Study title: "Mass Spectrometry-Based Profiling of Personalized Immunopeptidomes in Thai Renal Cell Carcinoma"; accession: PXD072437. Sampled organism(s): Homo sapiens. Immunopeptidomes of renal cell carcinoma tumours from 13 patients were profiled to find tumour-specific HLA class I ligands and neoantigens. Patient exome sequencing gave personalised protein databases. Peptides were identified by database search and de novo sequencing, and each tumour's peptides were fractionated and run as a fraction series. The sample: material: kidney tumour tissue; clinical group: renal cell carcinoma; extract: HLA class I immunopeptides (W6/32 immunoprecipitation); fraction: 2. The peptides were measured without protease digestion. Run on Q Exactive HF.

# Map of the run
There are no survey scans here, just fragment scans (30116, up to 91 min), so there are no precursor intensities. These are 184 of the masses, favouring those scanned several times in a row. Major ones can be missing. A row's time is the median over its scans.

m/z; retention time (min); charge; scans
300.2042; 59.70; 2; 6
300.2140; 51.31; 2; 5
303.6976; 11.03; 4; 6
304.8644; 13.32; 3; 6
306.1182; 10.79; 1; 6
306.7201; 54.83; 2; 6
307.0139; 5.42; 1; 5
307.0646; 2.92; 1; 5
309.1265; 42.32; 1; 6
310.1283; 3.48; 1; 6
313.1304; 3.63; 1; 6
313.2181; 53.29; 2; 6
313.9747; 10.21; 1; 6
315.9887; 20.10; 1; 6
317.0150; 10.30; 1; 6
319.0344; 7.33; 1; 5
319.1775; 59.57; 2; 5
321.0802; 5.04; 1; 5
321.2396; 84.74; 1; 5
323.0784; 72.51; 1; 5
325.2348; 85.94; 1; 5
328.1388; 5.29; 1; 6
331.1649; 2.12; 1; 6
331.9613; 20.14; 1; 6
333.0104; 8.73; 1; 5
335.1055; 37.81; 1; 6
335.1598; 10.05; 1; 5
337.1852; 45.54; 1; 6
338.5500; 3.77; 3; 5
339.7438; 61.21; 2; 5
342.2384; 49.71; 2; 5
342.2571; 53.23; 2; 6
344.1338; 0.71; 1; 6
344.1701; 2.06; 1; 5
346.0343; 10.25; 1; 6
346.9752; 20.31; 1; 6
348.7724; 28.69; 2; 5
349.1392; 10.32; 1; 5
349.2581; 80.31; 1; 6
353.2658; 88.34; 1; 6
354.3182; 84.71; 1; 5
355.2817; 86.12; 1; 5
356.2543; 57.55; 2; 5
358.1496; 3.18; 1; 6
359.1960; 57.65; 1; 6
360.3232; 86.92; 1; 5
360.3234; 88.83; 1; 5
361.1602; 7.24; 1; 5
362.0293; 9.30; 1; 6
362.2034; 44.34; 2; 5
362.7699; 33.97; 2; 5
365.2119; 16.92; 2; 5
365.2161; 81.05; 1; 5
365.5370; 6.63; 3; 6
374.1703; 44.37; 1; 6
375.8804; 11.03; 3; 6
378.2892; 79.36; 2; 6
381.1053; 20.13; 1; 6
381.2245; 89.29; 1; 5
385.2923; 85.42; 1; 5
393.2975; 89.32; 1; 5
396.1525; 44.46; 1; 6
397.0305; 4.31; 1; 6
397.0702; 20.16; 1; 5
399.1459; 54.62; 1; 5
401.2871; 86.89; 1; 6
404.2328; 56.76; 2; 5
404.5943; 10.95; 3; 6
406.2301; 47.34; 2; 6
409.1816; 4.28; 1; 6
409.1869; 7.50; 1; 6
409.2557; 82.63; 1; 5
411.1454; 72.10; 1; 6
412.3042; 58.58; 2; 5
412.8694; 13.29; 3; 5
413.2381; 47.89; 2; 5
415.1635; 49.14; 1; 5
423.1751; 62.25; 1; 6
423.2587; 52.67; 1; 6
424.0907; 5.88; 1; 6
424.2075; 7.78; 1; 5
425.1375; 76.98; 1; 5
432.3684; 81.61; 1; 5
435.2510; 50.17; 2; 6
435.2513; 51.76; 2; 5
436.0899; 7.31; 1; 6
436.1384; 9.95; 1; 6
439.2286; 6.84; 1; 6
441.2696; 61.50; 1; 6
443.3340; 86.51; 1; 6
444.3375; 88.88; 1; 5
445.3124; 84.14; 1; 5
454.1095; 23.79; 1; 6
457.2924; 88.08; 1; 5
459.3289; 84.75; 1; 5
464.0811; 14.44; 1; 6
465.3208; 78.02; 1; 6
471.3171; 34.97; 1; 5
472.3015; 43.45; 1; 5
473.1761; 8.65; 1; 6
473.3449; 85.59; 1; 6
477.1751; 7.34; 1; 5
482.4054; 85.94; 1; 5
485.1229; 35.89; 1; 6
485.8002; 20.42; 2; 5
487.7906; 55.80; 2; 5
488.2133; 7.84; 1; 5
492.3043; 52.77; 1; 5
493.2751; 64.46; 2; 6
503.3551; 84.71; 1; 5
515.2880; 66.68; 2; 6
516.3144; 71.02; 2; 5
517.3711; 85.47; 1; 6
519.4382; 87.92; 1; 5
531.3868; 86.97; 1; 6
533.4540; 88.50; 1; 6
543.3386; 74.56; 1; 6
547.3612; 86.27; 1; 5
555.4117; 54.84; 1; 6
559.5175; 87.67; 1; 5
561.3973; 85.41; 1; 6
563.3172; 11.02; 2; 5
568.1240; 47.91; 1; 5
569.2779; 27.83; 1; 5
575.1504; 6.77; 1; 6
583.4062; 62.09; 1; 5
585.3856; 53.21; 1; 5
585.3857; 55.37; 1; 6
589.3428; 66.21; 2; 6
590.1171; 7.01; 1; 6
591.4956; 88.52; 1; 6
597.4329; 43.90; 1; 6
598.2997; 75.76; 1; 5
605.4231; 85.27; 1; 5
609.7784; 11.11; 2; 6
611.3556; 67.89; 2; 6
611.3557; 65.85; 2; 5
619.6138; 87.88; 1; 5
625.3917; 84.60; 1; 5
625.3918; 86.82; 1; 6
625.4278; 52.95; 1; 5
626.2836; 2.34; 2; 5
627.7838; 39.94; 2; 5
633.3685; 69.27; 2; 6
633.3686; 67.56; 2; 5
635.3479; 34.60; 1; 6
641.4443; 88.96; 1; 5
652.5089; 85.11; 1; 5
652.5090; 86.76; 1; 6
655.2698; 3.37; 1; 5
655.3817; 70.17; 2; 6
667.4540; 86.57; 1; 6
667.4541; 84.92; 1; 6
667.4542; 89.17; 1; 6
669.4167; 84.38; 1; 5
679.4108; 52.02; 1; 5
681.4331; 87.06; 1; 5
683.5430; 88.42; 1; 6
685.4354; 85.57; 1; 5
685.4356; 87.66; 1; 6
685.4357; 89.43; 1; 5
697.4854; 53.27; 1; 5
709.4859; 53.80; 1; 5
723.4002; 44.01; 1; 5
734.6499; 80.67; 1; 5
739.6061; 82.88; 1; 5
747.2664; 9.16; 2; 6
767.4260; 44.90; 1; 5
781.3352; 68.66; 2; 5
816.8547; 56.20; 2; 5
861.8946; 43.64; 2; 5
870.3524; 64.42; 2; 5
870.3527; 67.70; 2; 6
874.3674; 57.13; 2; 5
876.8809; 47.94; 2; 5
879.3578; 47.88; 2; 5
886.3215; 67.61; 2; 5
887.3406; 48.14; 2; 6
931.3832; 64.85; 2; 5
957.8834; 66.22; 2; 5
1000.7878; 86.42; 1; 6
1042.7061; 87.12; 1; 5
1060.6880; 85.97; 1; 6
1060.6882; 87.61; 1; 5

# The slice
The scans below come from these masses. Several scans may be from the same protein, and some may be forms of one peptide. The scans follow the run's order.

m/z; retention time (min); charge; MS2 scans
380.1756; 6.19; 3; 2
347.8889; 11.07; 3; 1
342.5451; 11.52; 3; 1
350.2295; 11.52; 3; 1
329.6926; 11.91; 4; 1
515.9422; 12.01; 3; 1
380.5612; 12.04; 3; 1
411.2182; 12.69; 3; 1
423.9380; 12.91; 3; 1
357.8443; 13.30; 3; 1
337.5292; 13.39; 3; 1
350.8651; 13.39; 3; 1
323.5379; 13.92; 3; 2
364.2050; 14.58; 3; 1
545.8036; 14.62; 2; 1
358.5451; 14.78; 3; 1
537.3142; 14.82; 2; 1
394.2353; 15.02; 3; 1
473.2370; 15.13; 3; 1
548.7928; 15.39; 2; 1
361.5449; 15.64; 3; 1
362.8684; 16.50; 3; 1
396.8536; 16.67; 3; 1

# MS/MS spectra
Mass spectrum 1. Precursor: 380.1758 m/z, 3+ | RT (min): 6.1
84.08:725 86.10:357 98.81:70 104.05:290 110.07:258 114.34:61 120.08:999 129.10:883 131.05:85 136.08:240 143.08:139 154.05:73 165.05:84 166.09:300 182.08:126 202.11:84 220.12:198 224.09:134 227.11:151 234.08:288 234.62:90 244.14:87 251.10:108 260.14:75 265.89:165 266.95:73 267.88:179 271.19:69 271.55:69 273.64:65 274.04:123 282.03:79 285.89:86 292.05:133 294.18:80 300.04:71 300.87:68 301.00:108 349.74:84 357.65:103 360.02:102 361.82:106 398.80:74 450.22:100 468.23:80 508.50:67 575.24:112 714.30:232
Labelled peaks: 166.09: y1; 294.18: y2; 244.14: b2; 468.23: b4; 234.62: b4^2; 714.30: b6; 357.65: b6^2; 227.11: b2-17; 450.22: b4-18; 84.08: imm K-17; 104.05: imm M; 110.07: imm H; 120.08: imm F
Rank 1: SRHSMDMKF
Match confidence: almost certain, 99%
From: Endothelial PAS domain-containing protein 1 (EPAS1, Q99814)

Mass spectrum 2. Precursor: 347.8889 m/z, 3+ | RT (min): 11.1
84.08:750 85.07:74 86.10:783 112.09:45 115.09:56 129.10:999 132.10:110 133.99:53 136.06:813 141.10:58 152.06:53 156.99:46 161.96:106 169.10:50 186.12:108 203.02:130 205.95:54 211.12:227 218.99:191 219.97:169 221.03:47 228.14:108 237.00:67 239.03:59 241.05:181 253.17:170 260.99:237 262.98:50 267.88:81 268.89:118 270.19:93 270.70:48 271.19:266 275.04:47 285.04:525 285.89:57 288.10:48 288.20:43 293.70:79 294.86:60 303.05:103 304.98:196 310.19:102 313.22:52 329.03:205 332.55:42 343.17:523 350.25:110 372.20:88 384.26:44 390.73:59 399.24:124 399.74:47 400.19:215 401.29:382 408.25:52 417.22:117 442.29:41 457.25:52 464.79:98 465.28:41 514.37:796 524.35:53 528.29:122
Labelled peaks: 132.10: y1; 401.29: y3; 514.37: y4; 350.25: y6^2; 228.14: b2; 343.17: b3; 400.19: b4; 528.29: b5; 399.24: b7^2; 384.26: y3-17; 313.22: y5-17^2; 211.12: b2-17; 390.73: b7-17^2; 372.20: a4; 457.25: internal RDGK; 84.08: imm K-17; 86.10: imm L/I; 112.09: imm R-17
Rank 1: ARDGKLRLL
Match confidence: almost certain, 99%
From: Protein fem-1 homolog C (FEM1C, Q96JP0)

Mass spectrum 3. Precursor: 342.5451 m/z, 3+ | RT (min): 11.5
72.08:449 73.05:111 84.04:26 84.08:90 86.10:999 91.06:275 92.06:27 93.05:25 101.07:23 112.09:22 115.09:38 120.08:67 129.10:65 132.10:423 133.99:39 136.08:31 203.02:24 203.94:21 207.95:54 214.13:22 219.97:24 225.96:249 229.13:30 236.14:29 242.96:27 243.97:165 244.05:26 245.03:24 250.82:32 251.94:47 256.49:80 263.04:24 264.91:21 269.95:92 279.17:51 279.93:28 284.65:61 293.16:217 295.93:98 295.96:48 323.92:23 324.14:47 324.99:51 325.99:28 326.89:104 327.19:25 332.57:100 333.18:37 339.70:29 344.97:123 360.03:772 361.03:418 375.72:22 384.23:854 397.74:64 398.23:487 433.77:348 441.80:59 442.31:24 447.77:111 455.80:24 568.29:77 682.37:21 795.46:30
Labelled peaks: 132.10: y1; 214.13: b2; 229.13: b4^2; 293.16: b5^2; 682.37: b6; 795.46: b7; 398.23: b7^2; 447.77: b8^2; 568.29: b5-17; 284.65: b5-17^2; 333.18: b6-17^2; 72.08: imm V; 84.04: imm Q-17; 86.10: imm L/I; 101.07: imm Q; 112.09: imm R-17
Rank 1: GRSRQPLVL
Match confidence: almost certain, 99%
From: PAK4-inhibitor INKA1 (INKA1, Q96EL1)

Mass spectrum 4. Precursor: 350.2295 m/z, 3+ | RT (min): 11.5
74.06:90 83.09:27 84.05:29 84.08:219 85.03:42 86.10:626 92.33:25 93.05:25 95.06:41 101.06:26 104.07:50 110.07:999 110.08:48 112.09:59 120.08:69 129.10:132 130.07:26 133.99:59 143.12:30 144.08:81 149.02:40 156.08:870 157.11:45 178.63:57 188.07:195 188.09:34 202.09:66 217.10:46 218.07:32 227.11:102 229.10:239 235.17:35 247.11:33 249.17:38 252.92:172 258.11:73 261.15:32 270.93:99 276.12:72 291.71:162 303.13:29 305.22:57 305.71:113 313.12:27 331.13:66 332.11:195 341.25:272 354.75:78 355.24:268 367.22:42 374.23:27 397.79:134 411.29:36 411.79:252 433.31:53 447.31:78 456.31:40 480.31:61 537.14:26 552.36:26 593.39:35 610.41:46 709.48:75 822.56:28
Labelled peaks: 156.08: y1; 227.11: y2; 157.11: b2^2; 249.17: b4^2; 610.41: b5; 305.71: b5^2; 709.48: b6; 355.24: b6^2; 822.56: b7; 411.79: b7^2; 447.31: b8^2; 367.22: b3-17; 480.31: b4-17; 593.39: b5-17; 86.10: imm L/I; 110.07: imm H; 112.09: imm R-17
Rank 1: RRALIVLAH
Match confidence: almost certain, 99%
From: NAD(P)H dehydrogenase [quinone] 1 (NQO1, P15559)

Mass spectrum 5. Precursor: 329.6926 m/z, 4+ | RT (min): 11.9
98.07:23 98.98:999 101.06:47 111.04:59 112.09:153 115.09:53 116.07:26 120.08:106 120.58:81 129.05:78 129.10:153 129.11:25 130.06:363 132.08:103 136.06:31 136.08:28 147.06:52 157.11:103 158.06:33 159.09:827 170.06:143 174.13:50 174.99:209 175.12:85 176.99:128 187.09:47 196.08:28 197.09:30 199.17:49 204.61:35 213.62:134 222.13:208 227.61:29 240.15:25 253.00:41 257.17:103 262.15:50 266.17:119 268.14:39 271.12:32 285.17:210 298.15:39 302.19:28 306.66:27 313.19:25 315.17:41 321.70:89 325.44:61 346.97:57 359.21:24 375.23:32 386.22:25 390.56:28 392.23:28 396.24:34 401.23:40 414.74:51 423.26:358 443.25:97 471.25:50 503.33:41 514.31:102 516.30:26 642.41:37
Labelled peaks: 175.12: y1; 262.15: y2; 266.17: y4^2; 423.26: y6^2; 516.30: y7^2; 285.17: b2; 471.25: b3; 157.11: y1-18; 401.23: y3-17; 514.31: y4-17; 642.41: y5-17; 321.70: y5-17^2; 414.74: y6-17^2; 268.14: b2-17; 227.61: b3-17^2; 129.11: a1; 257.17: a2; 443.25: a3; 325.44: prec-17^4; 112.09: imm R-17; 159.09: imm W
Rank 1: RQWWKLRSR
Match confidence: almost certain, 99%
From: Epidermal growth factor receptor kinase substrate 8-like protein 2 (EPS8L2, Q9H6S3)

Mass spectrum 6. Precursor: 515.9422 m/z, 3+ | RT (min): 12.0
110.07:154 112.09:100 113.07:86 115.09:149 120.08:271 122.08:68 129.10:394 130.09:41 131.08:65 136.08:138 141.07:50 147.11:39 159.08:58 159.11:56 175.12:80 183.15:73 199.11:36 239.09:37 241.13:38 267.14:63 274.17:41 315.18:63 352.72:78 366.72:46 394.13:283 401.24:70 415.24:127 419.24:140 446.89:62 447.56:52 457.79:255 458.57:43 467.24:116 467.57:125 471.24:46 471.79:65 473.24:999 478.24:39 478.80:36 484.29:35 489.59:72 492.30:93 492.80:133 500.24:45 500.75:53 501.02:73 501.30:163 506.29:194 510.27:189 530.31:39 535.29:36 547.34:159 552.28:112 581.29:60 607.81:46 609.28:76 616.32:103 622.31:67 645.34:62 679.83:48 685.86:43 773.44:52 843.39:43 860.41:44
Labelled peaks: 147.11: y1; 547.34: y4; 274.17: y4^2; 616.32: y9^2; 159.08: b2; 315.18: b3; 478.24: b4; 609.28: b5; 843.39: b7; 500.24: b8^2; 622.31: b10^2; 129.10: y1-18; 130.09: y1-17; 530.31: y4-17; 773.44: y6-17; 607.81: y9-17^2; 685.86: y10-17^2; 141.07: b2-18; 131.08: a2; 581.29: a5; 510.27: prec-17^3; 112.09: imm R-17; 120.08: imm F; 136.08: imm Y; 500.75: b8^2 13C
Rank 1: GTRYMFSRPFRK
Match confidence: almost certain, 99%
From: Large ribosomal subunit protein eL21 (RPL21, P46778)

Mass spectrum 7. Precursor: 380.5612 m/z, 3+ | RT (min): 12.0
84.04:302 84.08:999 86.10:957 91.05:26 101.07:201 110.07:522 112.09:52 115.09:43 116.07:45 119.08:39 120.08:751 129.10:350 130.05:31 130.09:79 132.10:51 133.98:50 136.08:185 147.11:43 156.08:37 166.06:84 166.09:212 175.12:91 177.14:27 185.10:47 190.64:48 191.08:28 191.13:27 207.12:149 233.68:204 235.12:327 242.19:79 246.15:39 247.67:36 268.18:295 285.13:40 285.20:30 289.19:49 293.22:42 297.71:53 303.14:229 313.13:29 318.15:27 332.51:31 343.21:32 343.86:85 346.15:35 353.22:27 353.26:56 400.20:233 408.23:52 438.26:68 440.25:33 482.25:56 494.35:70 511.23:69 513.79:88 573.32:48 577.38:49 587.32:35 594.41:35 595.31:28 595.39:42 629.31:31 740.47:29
Labelled peaks: 166.09: y1; 303.14: y2; 400.20: y3; 629.31: y5; 285.20: b2; 740.47: b6; 285.13: y2-18; 511.23: y4-17; 268.18: b2-17; 190.64: b3-18^2; 191.13: b3-17^2; 494.35: b4-17; 247.67: b4-17^2; 594.41: b5-18; 595.39: b5-17; 297.71: b5-18^2; 207.12: internal PH-28; 235.12: internal PH; 440.25: internal LTQP; 84.04: imm Q-17; 84.08: imm K-17; 86.10: imm L/I; 101.07: imm Q; 110.07: imm H; 112.09: imm R-17; 120.08: imm F
Rank 1: KRILTQPHF
Match confidence: almost certain, 99%
From: Peripheral plasma membrane protein CASK (CASK, O14936)

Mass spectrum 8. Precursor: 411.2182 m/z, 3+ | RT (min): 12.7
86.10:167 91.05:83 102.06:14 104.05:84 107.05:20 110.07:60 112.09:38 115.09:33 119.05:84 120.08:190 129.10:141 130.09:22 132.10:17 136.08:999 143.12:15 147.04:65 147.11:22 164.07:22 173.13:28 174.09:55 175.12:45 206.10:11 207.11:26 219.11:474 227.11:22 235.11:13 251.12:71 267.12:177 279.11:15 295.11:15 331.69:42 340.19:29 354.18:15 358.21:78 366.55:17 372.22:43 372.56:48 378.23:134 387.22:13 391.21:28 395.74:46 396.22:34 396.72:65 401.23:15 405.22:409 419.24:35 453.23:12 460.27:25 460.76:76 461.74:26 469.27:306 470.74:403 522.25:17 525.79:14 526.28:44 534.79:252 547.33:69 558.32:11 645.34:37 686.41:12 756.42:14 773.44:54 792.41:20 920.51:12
Against scan 6, the neutral mass is about 314.17 Da lighter. Shared peaks include that scan's y1 and y4. Moved by the same mass: that scan's b5 to 295.11 (b2 here).
Labelled peaks: 147.11: y1; 547.33: y4; 395.74: y6^2; 469.27: y7^2; 534.79: y8^2; 295.11: b2; 129.10: y1-18; 130.09: y1-17; 686.41: y5-17; 773.44: y6-17; 387.22: y6-17^2; 920.51: y7-17; 460.27: y7-18^2; 460.76: y7-17^2; 525.79: y8-18^2; 526.28: y8-17^2; 267.12: a2; 207.11: internal FS-28; 235.11: internal FS; 251.12: internal MF-28; 279.11: internal MF; 391.21: internal FSR; 401.23: internal RPF; 522.25: internal MFSR; 104.05: imm M; 112.09: imm R-17; 120.08: imm F; 136.08: imm Y
Rank 1: YMFSRPFRK
Match confidence: almost certain, 99%
From: Large ribosomal subunit protein eL21 (RPL21, P46778)

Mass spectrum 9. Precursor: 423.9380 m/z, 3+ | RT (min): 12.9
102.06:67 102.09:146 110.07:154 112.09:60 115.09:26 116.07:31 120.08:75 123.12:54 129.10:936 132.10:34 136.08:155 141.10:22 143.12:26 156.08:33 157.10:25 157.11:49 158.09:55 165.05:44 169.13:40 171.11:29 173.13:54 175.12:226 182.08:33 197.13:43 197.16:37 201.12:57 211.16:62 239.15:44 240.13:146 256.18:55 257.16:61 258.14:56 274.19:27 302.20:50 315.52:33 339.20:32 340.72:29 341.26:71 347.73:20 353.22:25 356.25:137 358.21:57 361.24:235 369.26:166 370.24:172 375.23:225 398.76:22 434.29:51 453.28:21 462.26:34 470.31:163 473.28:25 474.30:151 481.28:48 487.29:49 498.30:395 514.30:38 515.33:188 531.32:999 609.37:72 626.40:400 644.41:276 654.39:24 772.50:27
Labelled peaks: 175.12: y1; 274.19: y2; 375.23: y3; 474.30: y4; 531.32: y5; 644.41: y6; 772.50: y7; 256.18: b2; 369.26: b3; 498.30: b4; 626.40: b5; 370.24: b6^2; 398.76: b7^2; 157.11: y1-18; 158.09: y1-17; 257.16: y2-17; 358.21: y3-17; 514.30: y5-17; 239.15: b2-17; 120.08: b2-17^2; 481.28: b4-17; 609.37: b5-17; 361.24: b6-18^2; 341.26: a3; 470.31: a4; 129.10: internal GV-28; 143.12: internal LG-28; 157.10: internal GV; 171.11: internal LG; 173.13: internal VT-28; 201.12: internal VT; 240.13: internal EK-18; 258.14: internal EK; 102.06: imm E; 112.09: imm R-17
Rank 1: RVLEKLGVTVR
Match confidence: almost certain, 99%
From: Actin-related protein 2 (ACTR2, P61160)

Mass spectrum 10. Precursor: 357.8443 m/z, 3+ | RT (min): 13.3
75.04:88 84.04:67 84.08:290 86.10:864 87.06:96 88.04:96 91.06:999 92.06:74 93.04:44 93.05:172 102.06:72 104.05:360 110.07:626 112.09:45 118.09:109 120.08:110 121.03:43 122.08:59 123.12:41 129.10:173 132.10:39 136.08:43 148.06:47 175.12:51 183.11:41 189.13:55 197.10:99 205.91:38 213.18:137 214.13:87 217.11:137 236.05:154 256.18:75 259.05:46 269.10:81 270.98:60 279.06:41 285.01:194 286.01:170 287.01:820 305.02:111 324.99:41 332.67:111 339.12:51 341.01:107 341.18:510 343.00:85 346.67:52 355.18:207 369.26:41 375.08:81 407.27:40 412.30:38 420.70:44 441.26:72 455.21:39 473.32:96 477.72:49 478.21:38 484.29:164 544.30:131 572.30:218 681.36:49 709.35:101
Labelled peaks: 118.09: y1; 214.13: b2; 441.26: b4; 572.30: b5; 709.35: b6; 355.18: b6^2; 420.70: b7^2; 477.72: b8^2; 197.10: b2-17; 346.67: b6-17^2; 544.30: a5; 681.36: a6; 86.10: imm L/I; 87.06: imm N; 104.05: imm M; 110.07: imm H; 112.09: imm R-17
Rank 1: GRLNMHMNV
Match confidence: almost certain, 99%
From: Amyloid-beta precursor protein (APP, P05067)

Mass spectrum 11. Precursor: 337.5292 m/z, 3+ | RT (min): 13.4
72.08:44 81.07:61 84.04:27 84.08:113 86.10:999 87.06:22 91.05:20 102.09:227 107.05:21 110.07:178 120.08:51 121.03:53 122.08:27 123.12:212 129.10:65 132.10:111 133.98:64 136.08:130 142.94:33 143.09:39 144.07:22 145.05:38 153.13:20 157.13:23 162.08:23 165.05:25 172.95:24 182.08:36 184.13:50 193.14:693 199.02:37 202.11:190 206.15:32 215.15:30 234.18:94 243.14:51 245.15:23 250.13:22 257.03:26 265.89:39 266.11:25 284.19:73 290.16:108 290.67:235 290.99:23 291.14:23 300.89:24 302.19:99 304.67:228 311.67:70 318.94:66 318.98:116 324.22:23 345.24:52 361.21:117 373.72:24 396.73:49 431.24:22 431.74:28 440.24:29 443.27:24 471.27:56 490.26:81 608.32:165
Labelled peaks: 132.10: y1; 471.27: b4; 608.32: b5; 304.67: b5^2; 361.21: b6^2; 396.73: b7^2; 440.24: b8^2; 431.24: b8-18^2; 443.27: a4; 86.10: imm L/I; 87.06: imm N; 110.07: imm H
Rank 1: SRNLHLASL
Match confidence: almost certain, 98%
From: Integrin alpha-10 (ITGA10, O75578)

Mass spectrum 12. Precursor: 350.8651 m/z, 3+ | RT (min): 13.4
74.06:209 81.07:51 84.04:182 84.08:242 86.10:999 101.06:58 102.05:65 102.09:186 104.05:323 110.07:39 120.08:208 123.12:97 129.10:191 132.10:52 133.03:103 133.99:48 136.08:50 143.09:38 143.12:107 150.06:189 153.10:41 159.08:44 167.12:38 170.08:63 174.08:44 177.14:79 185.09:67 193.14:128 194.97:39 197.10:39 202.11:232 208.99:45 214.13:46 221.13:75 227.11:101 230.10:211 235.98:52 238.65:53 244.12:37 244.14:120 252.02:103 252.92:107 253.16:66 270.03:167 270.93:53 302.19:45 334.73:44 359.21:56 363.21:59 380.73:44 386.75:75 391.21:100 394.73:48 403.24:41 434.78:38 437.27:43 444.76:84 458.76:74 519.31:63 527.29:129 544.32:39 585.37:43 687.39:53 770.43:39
Labelled peaks: 150.06: y1; 391.21: y7^2; 687.39: b6; 253.16: b2-17; 74.06: imm T; 84.08: imm K-17; 86.10: imm L/I; 104.05: imm M
Rank 1: IRMTKGITM
Match confidence: highly likely, 90%
From: Talin-1 (TLN1, Q9Y490) (or a close relative)

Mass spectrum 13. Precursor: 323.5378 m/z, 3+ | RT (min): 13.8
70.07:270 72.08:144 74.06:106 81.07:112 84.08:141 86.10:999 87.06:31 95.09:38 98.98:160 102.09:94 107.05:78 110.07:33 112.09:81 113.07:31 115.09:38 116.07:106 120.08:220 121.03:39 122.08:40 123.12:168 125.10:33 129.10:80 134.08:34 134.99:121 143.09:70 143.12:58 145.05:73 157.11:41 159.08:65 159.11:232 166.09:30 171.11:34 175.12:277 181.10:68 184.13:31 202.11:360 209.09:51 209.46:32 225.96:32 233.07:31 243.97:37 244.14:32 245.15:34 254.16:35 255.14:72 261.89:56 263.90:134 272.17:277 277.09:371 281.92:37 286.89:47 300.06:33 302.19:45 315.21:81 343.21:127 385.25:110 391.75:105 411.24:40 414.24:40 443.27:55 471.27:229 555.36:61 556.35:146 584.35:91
Labelled peaks: 175.12: y1; 272.17: y2; 385.25: y3; 555.36: y5; 244.14: b2; 343.21: b3; 414.24: b4; 471.27: b5; 584.35: b6; 157.11: y1-18; 254.16: y2-18; 255.14: y2-17; 315.21: a3; 443.27: a5; 556.35: a6; 143.12: internal VA-28; 171.11: internal VA; 70.07: imm P; 72.08: imm V; 86.10: imm L/I; 112.09: imm R-17
Rank 1: RSVAGLLPR
Match confidence: almost certain, 99%
From: Transmembrane protein 87B (TMEM87B, Q96K49)

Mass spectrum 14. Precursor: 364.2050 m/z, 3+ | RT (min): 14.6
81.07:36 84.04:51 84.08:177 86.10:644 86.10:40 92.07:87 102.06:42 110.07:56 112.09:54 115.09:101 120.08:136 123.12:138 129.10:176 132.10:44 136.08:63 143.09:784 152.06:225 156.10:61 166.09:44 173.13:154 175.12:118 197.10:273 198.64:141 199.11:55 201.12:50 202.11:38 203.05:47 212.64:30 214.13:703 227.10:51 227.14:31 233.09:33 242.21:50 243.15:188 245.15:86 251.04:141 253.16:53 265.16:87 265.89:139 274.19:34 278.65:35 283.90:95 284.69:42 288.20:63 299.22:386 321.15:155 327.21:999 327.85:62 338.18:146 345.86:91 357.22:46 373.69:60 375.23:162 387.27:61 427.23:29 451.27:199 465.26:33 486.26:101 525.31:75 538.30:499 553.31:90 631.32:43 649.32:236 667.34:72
Labelled peaks: 338.18: y2; 451.27: y3; 538.30: y4; 667.34: y5; 214.13: b2; 327.21: b3; 212.64: b4^2; 553.31: b5; 321.15: y2-17; 649.32: y5-18; 373.69: y6-18^2; 197.10: b2-17; 299.22: a3; 525.31: a5; 173.13: internal SL-28; 199.11: internal PE-28; 201.12: internal SL; 227.10: internal PE; 357.22: internal SLR; 486.26: internal ESLR; 84.04: imm E-18; 86.10: imm L/I; 102.06: imm E; 112.09: imm R-17; 136.08: imm Y
Rank 1: GRLPESLRY
Match confidence: almost certain, 99%
From: Tuberin (TSC2, P49815)

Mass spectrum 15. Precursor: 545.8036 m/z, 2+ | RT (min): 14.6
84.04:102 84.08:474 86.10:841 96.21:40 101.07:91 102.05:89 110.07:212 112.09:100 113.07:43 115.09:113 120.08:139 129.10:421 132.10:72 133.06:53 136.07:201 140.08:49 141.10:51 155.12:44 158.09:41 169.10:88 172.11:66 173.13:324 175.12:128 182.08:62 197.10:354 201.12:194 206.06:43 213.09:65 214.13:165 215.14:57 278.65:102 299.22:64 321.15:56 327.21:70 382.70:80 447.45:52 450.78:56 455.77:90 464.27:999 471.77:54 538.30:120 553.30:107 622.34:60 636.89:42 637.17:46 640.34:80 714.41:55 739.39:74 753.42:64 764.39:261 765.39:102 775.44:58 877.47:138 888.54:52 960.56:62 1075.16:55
The same neutral mass as scan 14, in a different charge state and at about the same time. Shared peaks include that scan's b2, b3, b5 and y4.
Labelled peaks: 182.08: y1; 538.30: y4; 764.39: y6; 382.70: y6^2; 877.47: y7; 214.13: b2; 327.21: b3; 553.30: b5; 640.34: b6; 753.42: b7; 321.15: y2-17; 197.10: b2-17; 299.22: a3; 84.04: imm E-18; 86.10: imm L/I; 102.05: imm E; 112.09: imm R-17; 136.07: imm Y
Rank 1: GRLPESLRY
Match confidence: almost certain, 99%
From: Tuberin (TSC2, P49815)

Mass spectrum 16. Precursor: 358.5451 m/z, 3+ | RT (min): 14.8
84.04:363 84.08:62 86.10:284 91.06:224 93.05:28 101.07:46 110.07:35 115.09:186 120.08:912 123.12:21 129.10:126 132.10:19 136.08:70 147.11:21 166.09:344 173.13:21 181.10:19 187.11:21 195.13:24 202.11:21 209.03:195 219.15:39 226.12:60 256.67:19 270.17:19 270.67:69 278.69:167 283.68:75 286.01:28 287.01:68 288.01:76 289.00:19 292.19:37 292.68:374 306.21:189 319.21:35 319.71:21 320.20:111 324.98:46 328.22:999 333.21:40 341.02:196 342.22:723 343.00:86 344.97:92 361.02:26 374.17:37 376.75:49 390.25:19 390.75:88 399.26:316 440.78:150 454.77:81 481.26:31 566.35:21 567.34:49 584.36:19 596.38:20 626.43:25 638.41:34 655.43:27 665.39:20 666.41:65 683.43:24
Labelled peaks: 166.09: y1; 584.36: b5; 292.68: b5^2; 683.43: b6; 342.22: b6^2; 390.75: b7^2; 454.77: b8^2; 374.17: y3-17; 566.35: b5-18; 567.34: b5-17; 283.68: b5-18^2; 666.41: b6-17; 333.21: b6-18^2; 655.43: a6; 226.12: internal PQ; 84.04: imm Q-17; 86.10: imm L/I; 101.07: imm Q; 120.08: imm F
Rank 1: RRLGTVPQF
Match confidence: almost certain, 98%
From: Basement membrane-specific heparan sulfate proteoglycan core protein (HSPG2, P98160)

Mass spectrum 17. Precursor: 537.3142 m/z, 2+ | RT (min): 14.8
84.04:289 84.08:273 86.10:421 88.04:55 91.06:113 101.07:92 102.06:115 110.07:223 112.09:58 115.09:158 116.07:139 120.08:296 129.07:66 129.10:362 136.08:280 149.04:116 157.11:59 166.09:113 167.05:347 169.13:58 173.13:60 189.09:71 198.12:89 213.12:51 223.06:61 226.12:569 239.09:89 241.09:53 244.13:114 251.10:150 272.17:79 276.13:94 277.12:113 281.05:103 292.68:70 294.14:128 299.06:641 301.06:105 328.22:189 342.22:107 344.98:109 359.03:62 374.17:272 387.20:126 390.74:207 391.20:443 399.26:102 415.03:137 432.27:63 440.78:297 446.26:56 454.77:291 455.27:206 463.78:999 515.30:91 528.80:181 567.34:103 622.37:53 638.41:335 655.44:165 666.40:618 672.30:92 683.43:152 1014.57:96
Same neutral mass as scan 16, in a different charge state and at about the same time. The peaks in common include scan 16's b5^2, b6, b6^2, b7^2, b8^2 and y1.
Labelled peaks: 166.09: y1; 294.14: y2; 391.20: y3; 292.68: b5^2; 683.43: b6; 342.22: b6^2; 390.74: b7^2; 454.77: b8^2; 276.13: y2-18; 277.12: y2-17; 374.17: y3-17; 567.34: b5-17; 666.40: b6-17; 446.26: b8-17^2; 655.44: a6; 528.80: prec-17^2; 84.04: imm Q-17; 86.10: imm L/I; 101.07: imm Q; 112.09: imm R-17; 120.08: imm F
Rank 1: RRLGTVPQF
Match confidence: highly likely, 95%
From: Basement membrane-specific heparan sulfate proteoglycan core protein (HSPG2, P98160)

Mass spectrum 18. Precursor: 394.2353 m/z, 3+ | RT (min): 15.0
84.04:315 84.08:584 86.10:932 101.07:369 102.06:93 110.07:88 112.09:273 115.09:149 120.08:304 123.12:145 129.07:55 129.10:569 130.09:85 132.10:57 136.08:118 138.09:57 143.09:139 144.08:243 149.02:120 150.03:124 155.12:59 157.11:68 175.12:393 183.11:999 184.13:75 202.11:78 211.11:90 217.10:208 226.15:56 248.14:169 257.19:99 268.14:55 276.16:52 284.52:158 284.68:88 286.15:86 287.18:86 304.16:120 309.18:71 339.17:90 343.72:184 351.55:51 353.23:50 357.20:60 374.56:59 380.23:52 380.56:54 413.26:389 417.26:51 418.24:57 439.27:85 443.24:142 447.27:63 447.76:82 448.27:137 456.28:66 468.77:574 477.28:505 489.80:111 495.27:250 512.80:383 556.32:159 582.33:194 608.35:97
Labelled peaks: 175.12: y1; 304.16: y2; 287.18: y4^2; 343.72: y5^2; 211.11: b2; 339.17: b3; 495.27: b4; 248.14: b4^2; 608.35: b5; 439.27: b7^2; 157.11: y1-18; 286.15: y2-18; 443.24: y3-17; 556.32: y4-17; 413.26: y6-17^2; 477.28: y7-17^2; 84.04: a1; 183.11: a2; 86.10: imm L/I; 101.07: imm Q; 102.06: imm E; 112.09: imm R-17
Rank 1: [Gln->pyro-Glu]-QVQRILRER
Match confidence: almost certain, 99%
From: Origin recognition complex subunit 4 (ORC4, O43929)

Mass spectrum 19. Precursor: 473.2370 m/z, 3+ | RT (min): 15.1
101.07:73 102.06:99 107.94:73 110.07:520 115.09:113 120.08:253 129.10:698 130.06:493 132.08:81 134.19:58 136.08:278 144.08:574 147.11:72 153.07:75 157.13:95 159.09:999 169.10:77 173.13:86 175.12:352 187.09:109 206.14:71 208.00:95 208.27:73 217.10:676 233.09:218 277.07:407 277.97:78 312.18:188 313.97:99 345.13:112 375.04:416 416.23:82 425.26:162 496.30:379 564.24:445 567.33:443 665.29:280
Labelled peaks: 175.12: y1; 312.18: y2; 425.26: y3; 496.30: y4; 567.33: y5; 564.24: b4; 665.29: b5; 102.06: imm E; 110.07: imm H; 136.08: imm Y; 159.09: imm W
Rank 1: RYEDTWAALHR
Match confidence: almost certain, 99%
From: Dysbindin (DTNBP1, Q96EV8)

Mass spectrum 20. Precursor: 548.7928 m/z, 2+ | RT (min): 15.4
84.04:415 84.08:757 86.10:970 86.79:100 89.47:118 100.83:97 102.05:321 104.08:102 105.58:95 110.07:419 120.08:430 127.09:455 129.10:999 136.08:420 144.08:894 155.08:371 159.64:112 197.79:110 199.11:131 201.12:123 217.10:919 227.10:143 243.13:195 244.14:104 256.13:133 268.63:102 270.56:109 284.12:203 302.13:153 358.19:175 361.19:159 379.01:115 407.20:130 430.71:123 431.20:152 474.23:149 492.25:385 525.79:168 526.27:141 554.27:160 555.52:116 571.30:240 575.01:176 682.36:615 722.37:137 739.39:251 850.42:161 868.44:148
Labelled peaks: 358.19: y3; 244.14: b2; 407.20: b3; 554.27: b4; 682.36: b5; 739.39: b6; 243.13: y2-18; 268.63: b4-18^2; 722.37: b6-17; 361.19: b6-18^2; 474.23: b8-18^2; 526.27: a4; 284.12: internal GPE; 84.04: imm E-18; 84.08: imm K-17; 86.10: imm L/I; 102.05: imm E; 120.08: imm F; 136.08: imm Y
Rank 1: SRYFKGPEL
Match confidence: highly likely, 95%
From: Casein kinase II subunit alpha (CSNK2A1, P68400) (or a close relative)

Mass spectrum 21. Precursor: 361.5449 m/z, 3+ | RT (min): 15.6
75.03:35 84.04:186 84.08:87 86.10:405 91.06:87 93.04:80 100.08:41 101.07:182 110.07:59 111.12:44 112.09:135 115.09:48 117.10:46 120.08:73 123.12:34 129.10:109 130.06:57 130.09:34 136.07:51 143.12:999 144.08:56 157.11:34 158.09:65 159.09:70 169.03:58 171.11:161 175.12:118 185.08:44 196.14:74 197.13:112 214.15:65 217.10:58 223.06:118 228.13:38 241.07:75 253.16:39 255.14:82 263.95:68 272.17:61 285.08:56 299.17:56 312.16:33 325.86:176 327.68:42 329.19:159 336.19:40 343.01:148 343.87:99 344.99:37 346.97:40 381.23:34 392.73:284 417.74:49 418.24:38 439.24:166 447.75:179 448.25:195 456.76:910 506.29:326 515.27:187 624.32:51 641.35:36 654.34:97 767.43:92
Labelled peaks: 175.12: y1; 272.17: y2; 329.19: y3; 515.27: y4; 336.19: y5^2; 392.73: y6^2; 456.76: y7^2; 506.29: y8^2; 171.11: b2; 299.17: b3; 157.11: y1-18; 158.09: y1-17; 255.14: y2-17; 312.16: y3-17; 654.34: y5-17; 327.68: y5-17^2; 767.43: y6-17; 448.25: y7-17^2; 143.12: a2; 228.13: internal VQ; 84.04: imm Q-17; 86.10: imm L/I; 101.07: imm Q; 112.09: imm R-17; 159.09: imm W
Rank 1: AVQLRWGPR
Match confidence: almost certain, 99%
From: Integrin alpha-5 (ITGA5, P08648)

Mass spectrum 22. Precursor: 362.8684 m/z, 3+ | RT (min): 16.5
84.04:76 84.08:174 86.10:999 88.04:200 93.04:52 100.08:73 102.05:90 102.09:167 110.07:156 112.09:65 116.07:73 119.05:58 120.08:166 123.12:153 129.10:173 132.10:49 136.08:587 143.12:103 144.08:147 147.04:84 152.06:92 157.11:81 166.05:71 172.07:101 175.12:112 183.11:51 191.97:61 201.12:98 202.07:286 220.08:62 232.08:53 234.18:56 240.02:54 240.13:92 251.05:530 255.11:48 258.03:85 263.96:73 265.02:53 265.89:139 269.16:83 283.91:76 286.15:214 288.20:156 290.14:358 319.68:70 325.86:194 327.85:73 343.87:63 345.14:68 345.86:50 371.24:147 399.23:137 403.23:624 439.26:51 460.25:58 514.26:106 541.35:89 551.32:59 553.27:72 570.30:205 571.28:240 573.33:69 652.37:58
Labelled peaks: 132.10: y1; 288.20: y2; 403.23: y3; 573.33: y5; 286.15: b2; 399.23: b3; 514.26: b4; 571.28: b5; 553.27: b5-18; 371.24: a3; 84.04: imm E-18; 86.10: imm L/I; 88.04: imm D; 102.05: imm E; 112.09: imm R-17
Rank 1: RELDGIDRI
Match confidence: almost certain, 99%
From: Amino acid transporter heavy chain SLC3A1 (SLC3A1, Q07837)

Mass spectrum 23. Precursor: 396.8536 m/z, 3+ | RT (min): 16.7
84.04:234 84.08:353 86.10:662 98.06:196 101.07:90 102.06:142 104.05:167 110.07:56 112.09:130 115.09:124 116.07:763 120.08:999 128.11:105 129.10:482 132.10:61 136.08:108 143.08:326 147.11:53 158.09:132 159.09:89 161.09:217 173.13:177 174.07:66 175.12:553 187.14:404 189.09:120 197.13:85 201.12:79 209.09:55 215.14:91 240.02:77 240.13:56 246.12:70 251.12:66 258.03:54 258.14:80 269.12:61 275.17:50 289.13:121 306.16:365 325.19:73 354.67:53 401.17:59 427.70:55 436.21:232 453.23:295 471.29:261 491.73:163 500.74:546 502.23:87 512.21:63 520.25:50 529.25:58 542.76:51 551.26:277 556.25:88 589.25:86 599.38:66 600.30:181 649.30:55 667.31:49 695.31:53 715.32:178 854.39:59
Labelled peaks: 175.12: y1; 306.16: y2; 453.23: y3; 600.30: y4; 715.32: y5; 436.21: y6^2; 500.74: y7^2; 551.26: y8^2; 189.09: b2; 589.25: b5; 158.09: y1-17; 289.13: y2-17; 854.39: y6-17; 427.70: y6-17^2; 491.73: y7-18^2; 161.09: a2; 502.23: internal TERD; 84.04: imm E-18; 102.06: imm E; 104.05: imm M; 112.09: imm R-17; 120.08: imm F
Rank 1: STERDFFMR
Match confidence: almost certain, 99%
From: Endothelial PAS domain-containing protein 1 (EPAS1, Q99814)

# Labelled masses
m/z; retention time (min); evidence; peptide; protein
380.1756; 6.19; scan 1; SRHSMDMKF; EPAS1
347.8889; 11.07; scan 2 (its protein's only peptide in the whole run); ARDGKLRLL; FEM1C (rests on one peptide)
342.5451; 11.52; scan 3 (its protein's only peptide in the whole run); GRSRQPLVL; INKA1 (rests on one peptide)
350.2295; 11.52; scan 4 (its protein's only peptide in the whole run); RRALIVLAH; NQO1 (rests on one peptide)
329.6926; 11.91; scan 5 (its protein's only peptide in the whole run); RQWWKLRSR; EPS8L2 (rests on one peptide)
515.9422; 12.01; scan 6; GTRYMFSRPFRK; RPL21
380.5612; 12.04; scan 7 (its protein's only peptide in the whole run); KRILTQPHF; CASK (rests on one peptide)
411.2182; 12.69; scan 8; YMFSRPFRK; RPL21
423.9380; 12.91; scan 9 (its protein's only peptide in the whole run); RVLEKLGVTVR; ACTR2 (rests on one peptide)
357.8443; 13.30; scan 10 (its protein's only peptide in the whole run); GRLNMHMNV; APP (rests on one peptide)
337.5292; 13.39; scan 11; SRNLHLASL; ITGA10
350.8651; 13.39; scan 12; IRMTKGITM; TLN1 (or a close relative)
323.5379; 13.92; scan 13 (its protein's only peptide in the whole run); RSVAGLLPR; TMEM87B (rests on one peptide)
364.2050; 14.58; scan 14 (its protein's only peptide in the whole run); GRLPESLRY; TSC2 (rests on one peptide)
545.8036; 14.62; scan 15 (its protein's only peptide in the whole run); GRLPESLRY; TSC2 (rests on one peptide)
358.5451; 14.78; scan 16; RRLGTVPQF; HSPG2
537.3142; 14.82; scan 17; RRLGTVPQF; HSPG2
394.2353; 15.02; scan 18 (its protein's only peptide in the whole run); [Gln->pyro-Glu]-QVQRILRER; ORC4 (rests on one peptide)
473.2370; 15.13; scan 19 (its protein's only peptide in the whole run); RYEDTWAALHR; DTNBP1 (rests on one peptide)
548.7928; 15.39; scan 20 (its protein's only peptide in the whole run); SRYFKGPEL; CSNK2A1 (or a close relative) (rests on one peptide)
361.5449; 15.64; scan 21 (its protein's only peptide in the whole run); AVQLRWGPR; ITGA5 (rests on one peptide)
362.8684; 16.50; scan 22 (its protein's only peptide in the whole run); RELDGIDRI; SLC3A1 (rests on one peptide)
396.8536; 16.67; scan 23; STERDFFMR; EPAS1

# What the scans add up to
- Scans 1 and 23: 2 peptides of Endothelial PAS domain-containing protein 1 (EPAS1, Q99814). These scans cover residues 163-171 and 246-254 of its 870 residues.
- Scans 6 and 8: 2 peptides of Large ribosomal subunit protein eL21 (RPL21, P46778). These scans cover residues 10-21 of its 160 residues.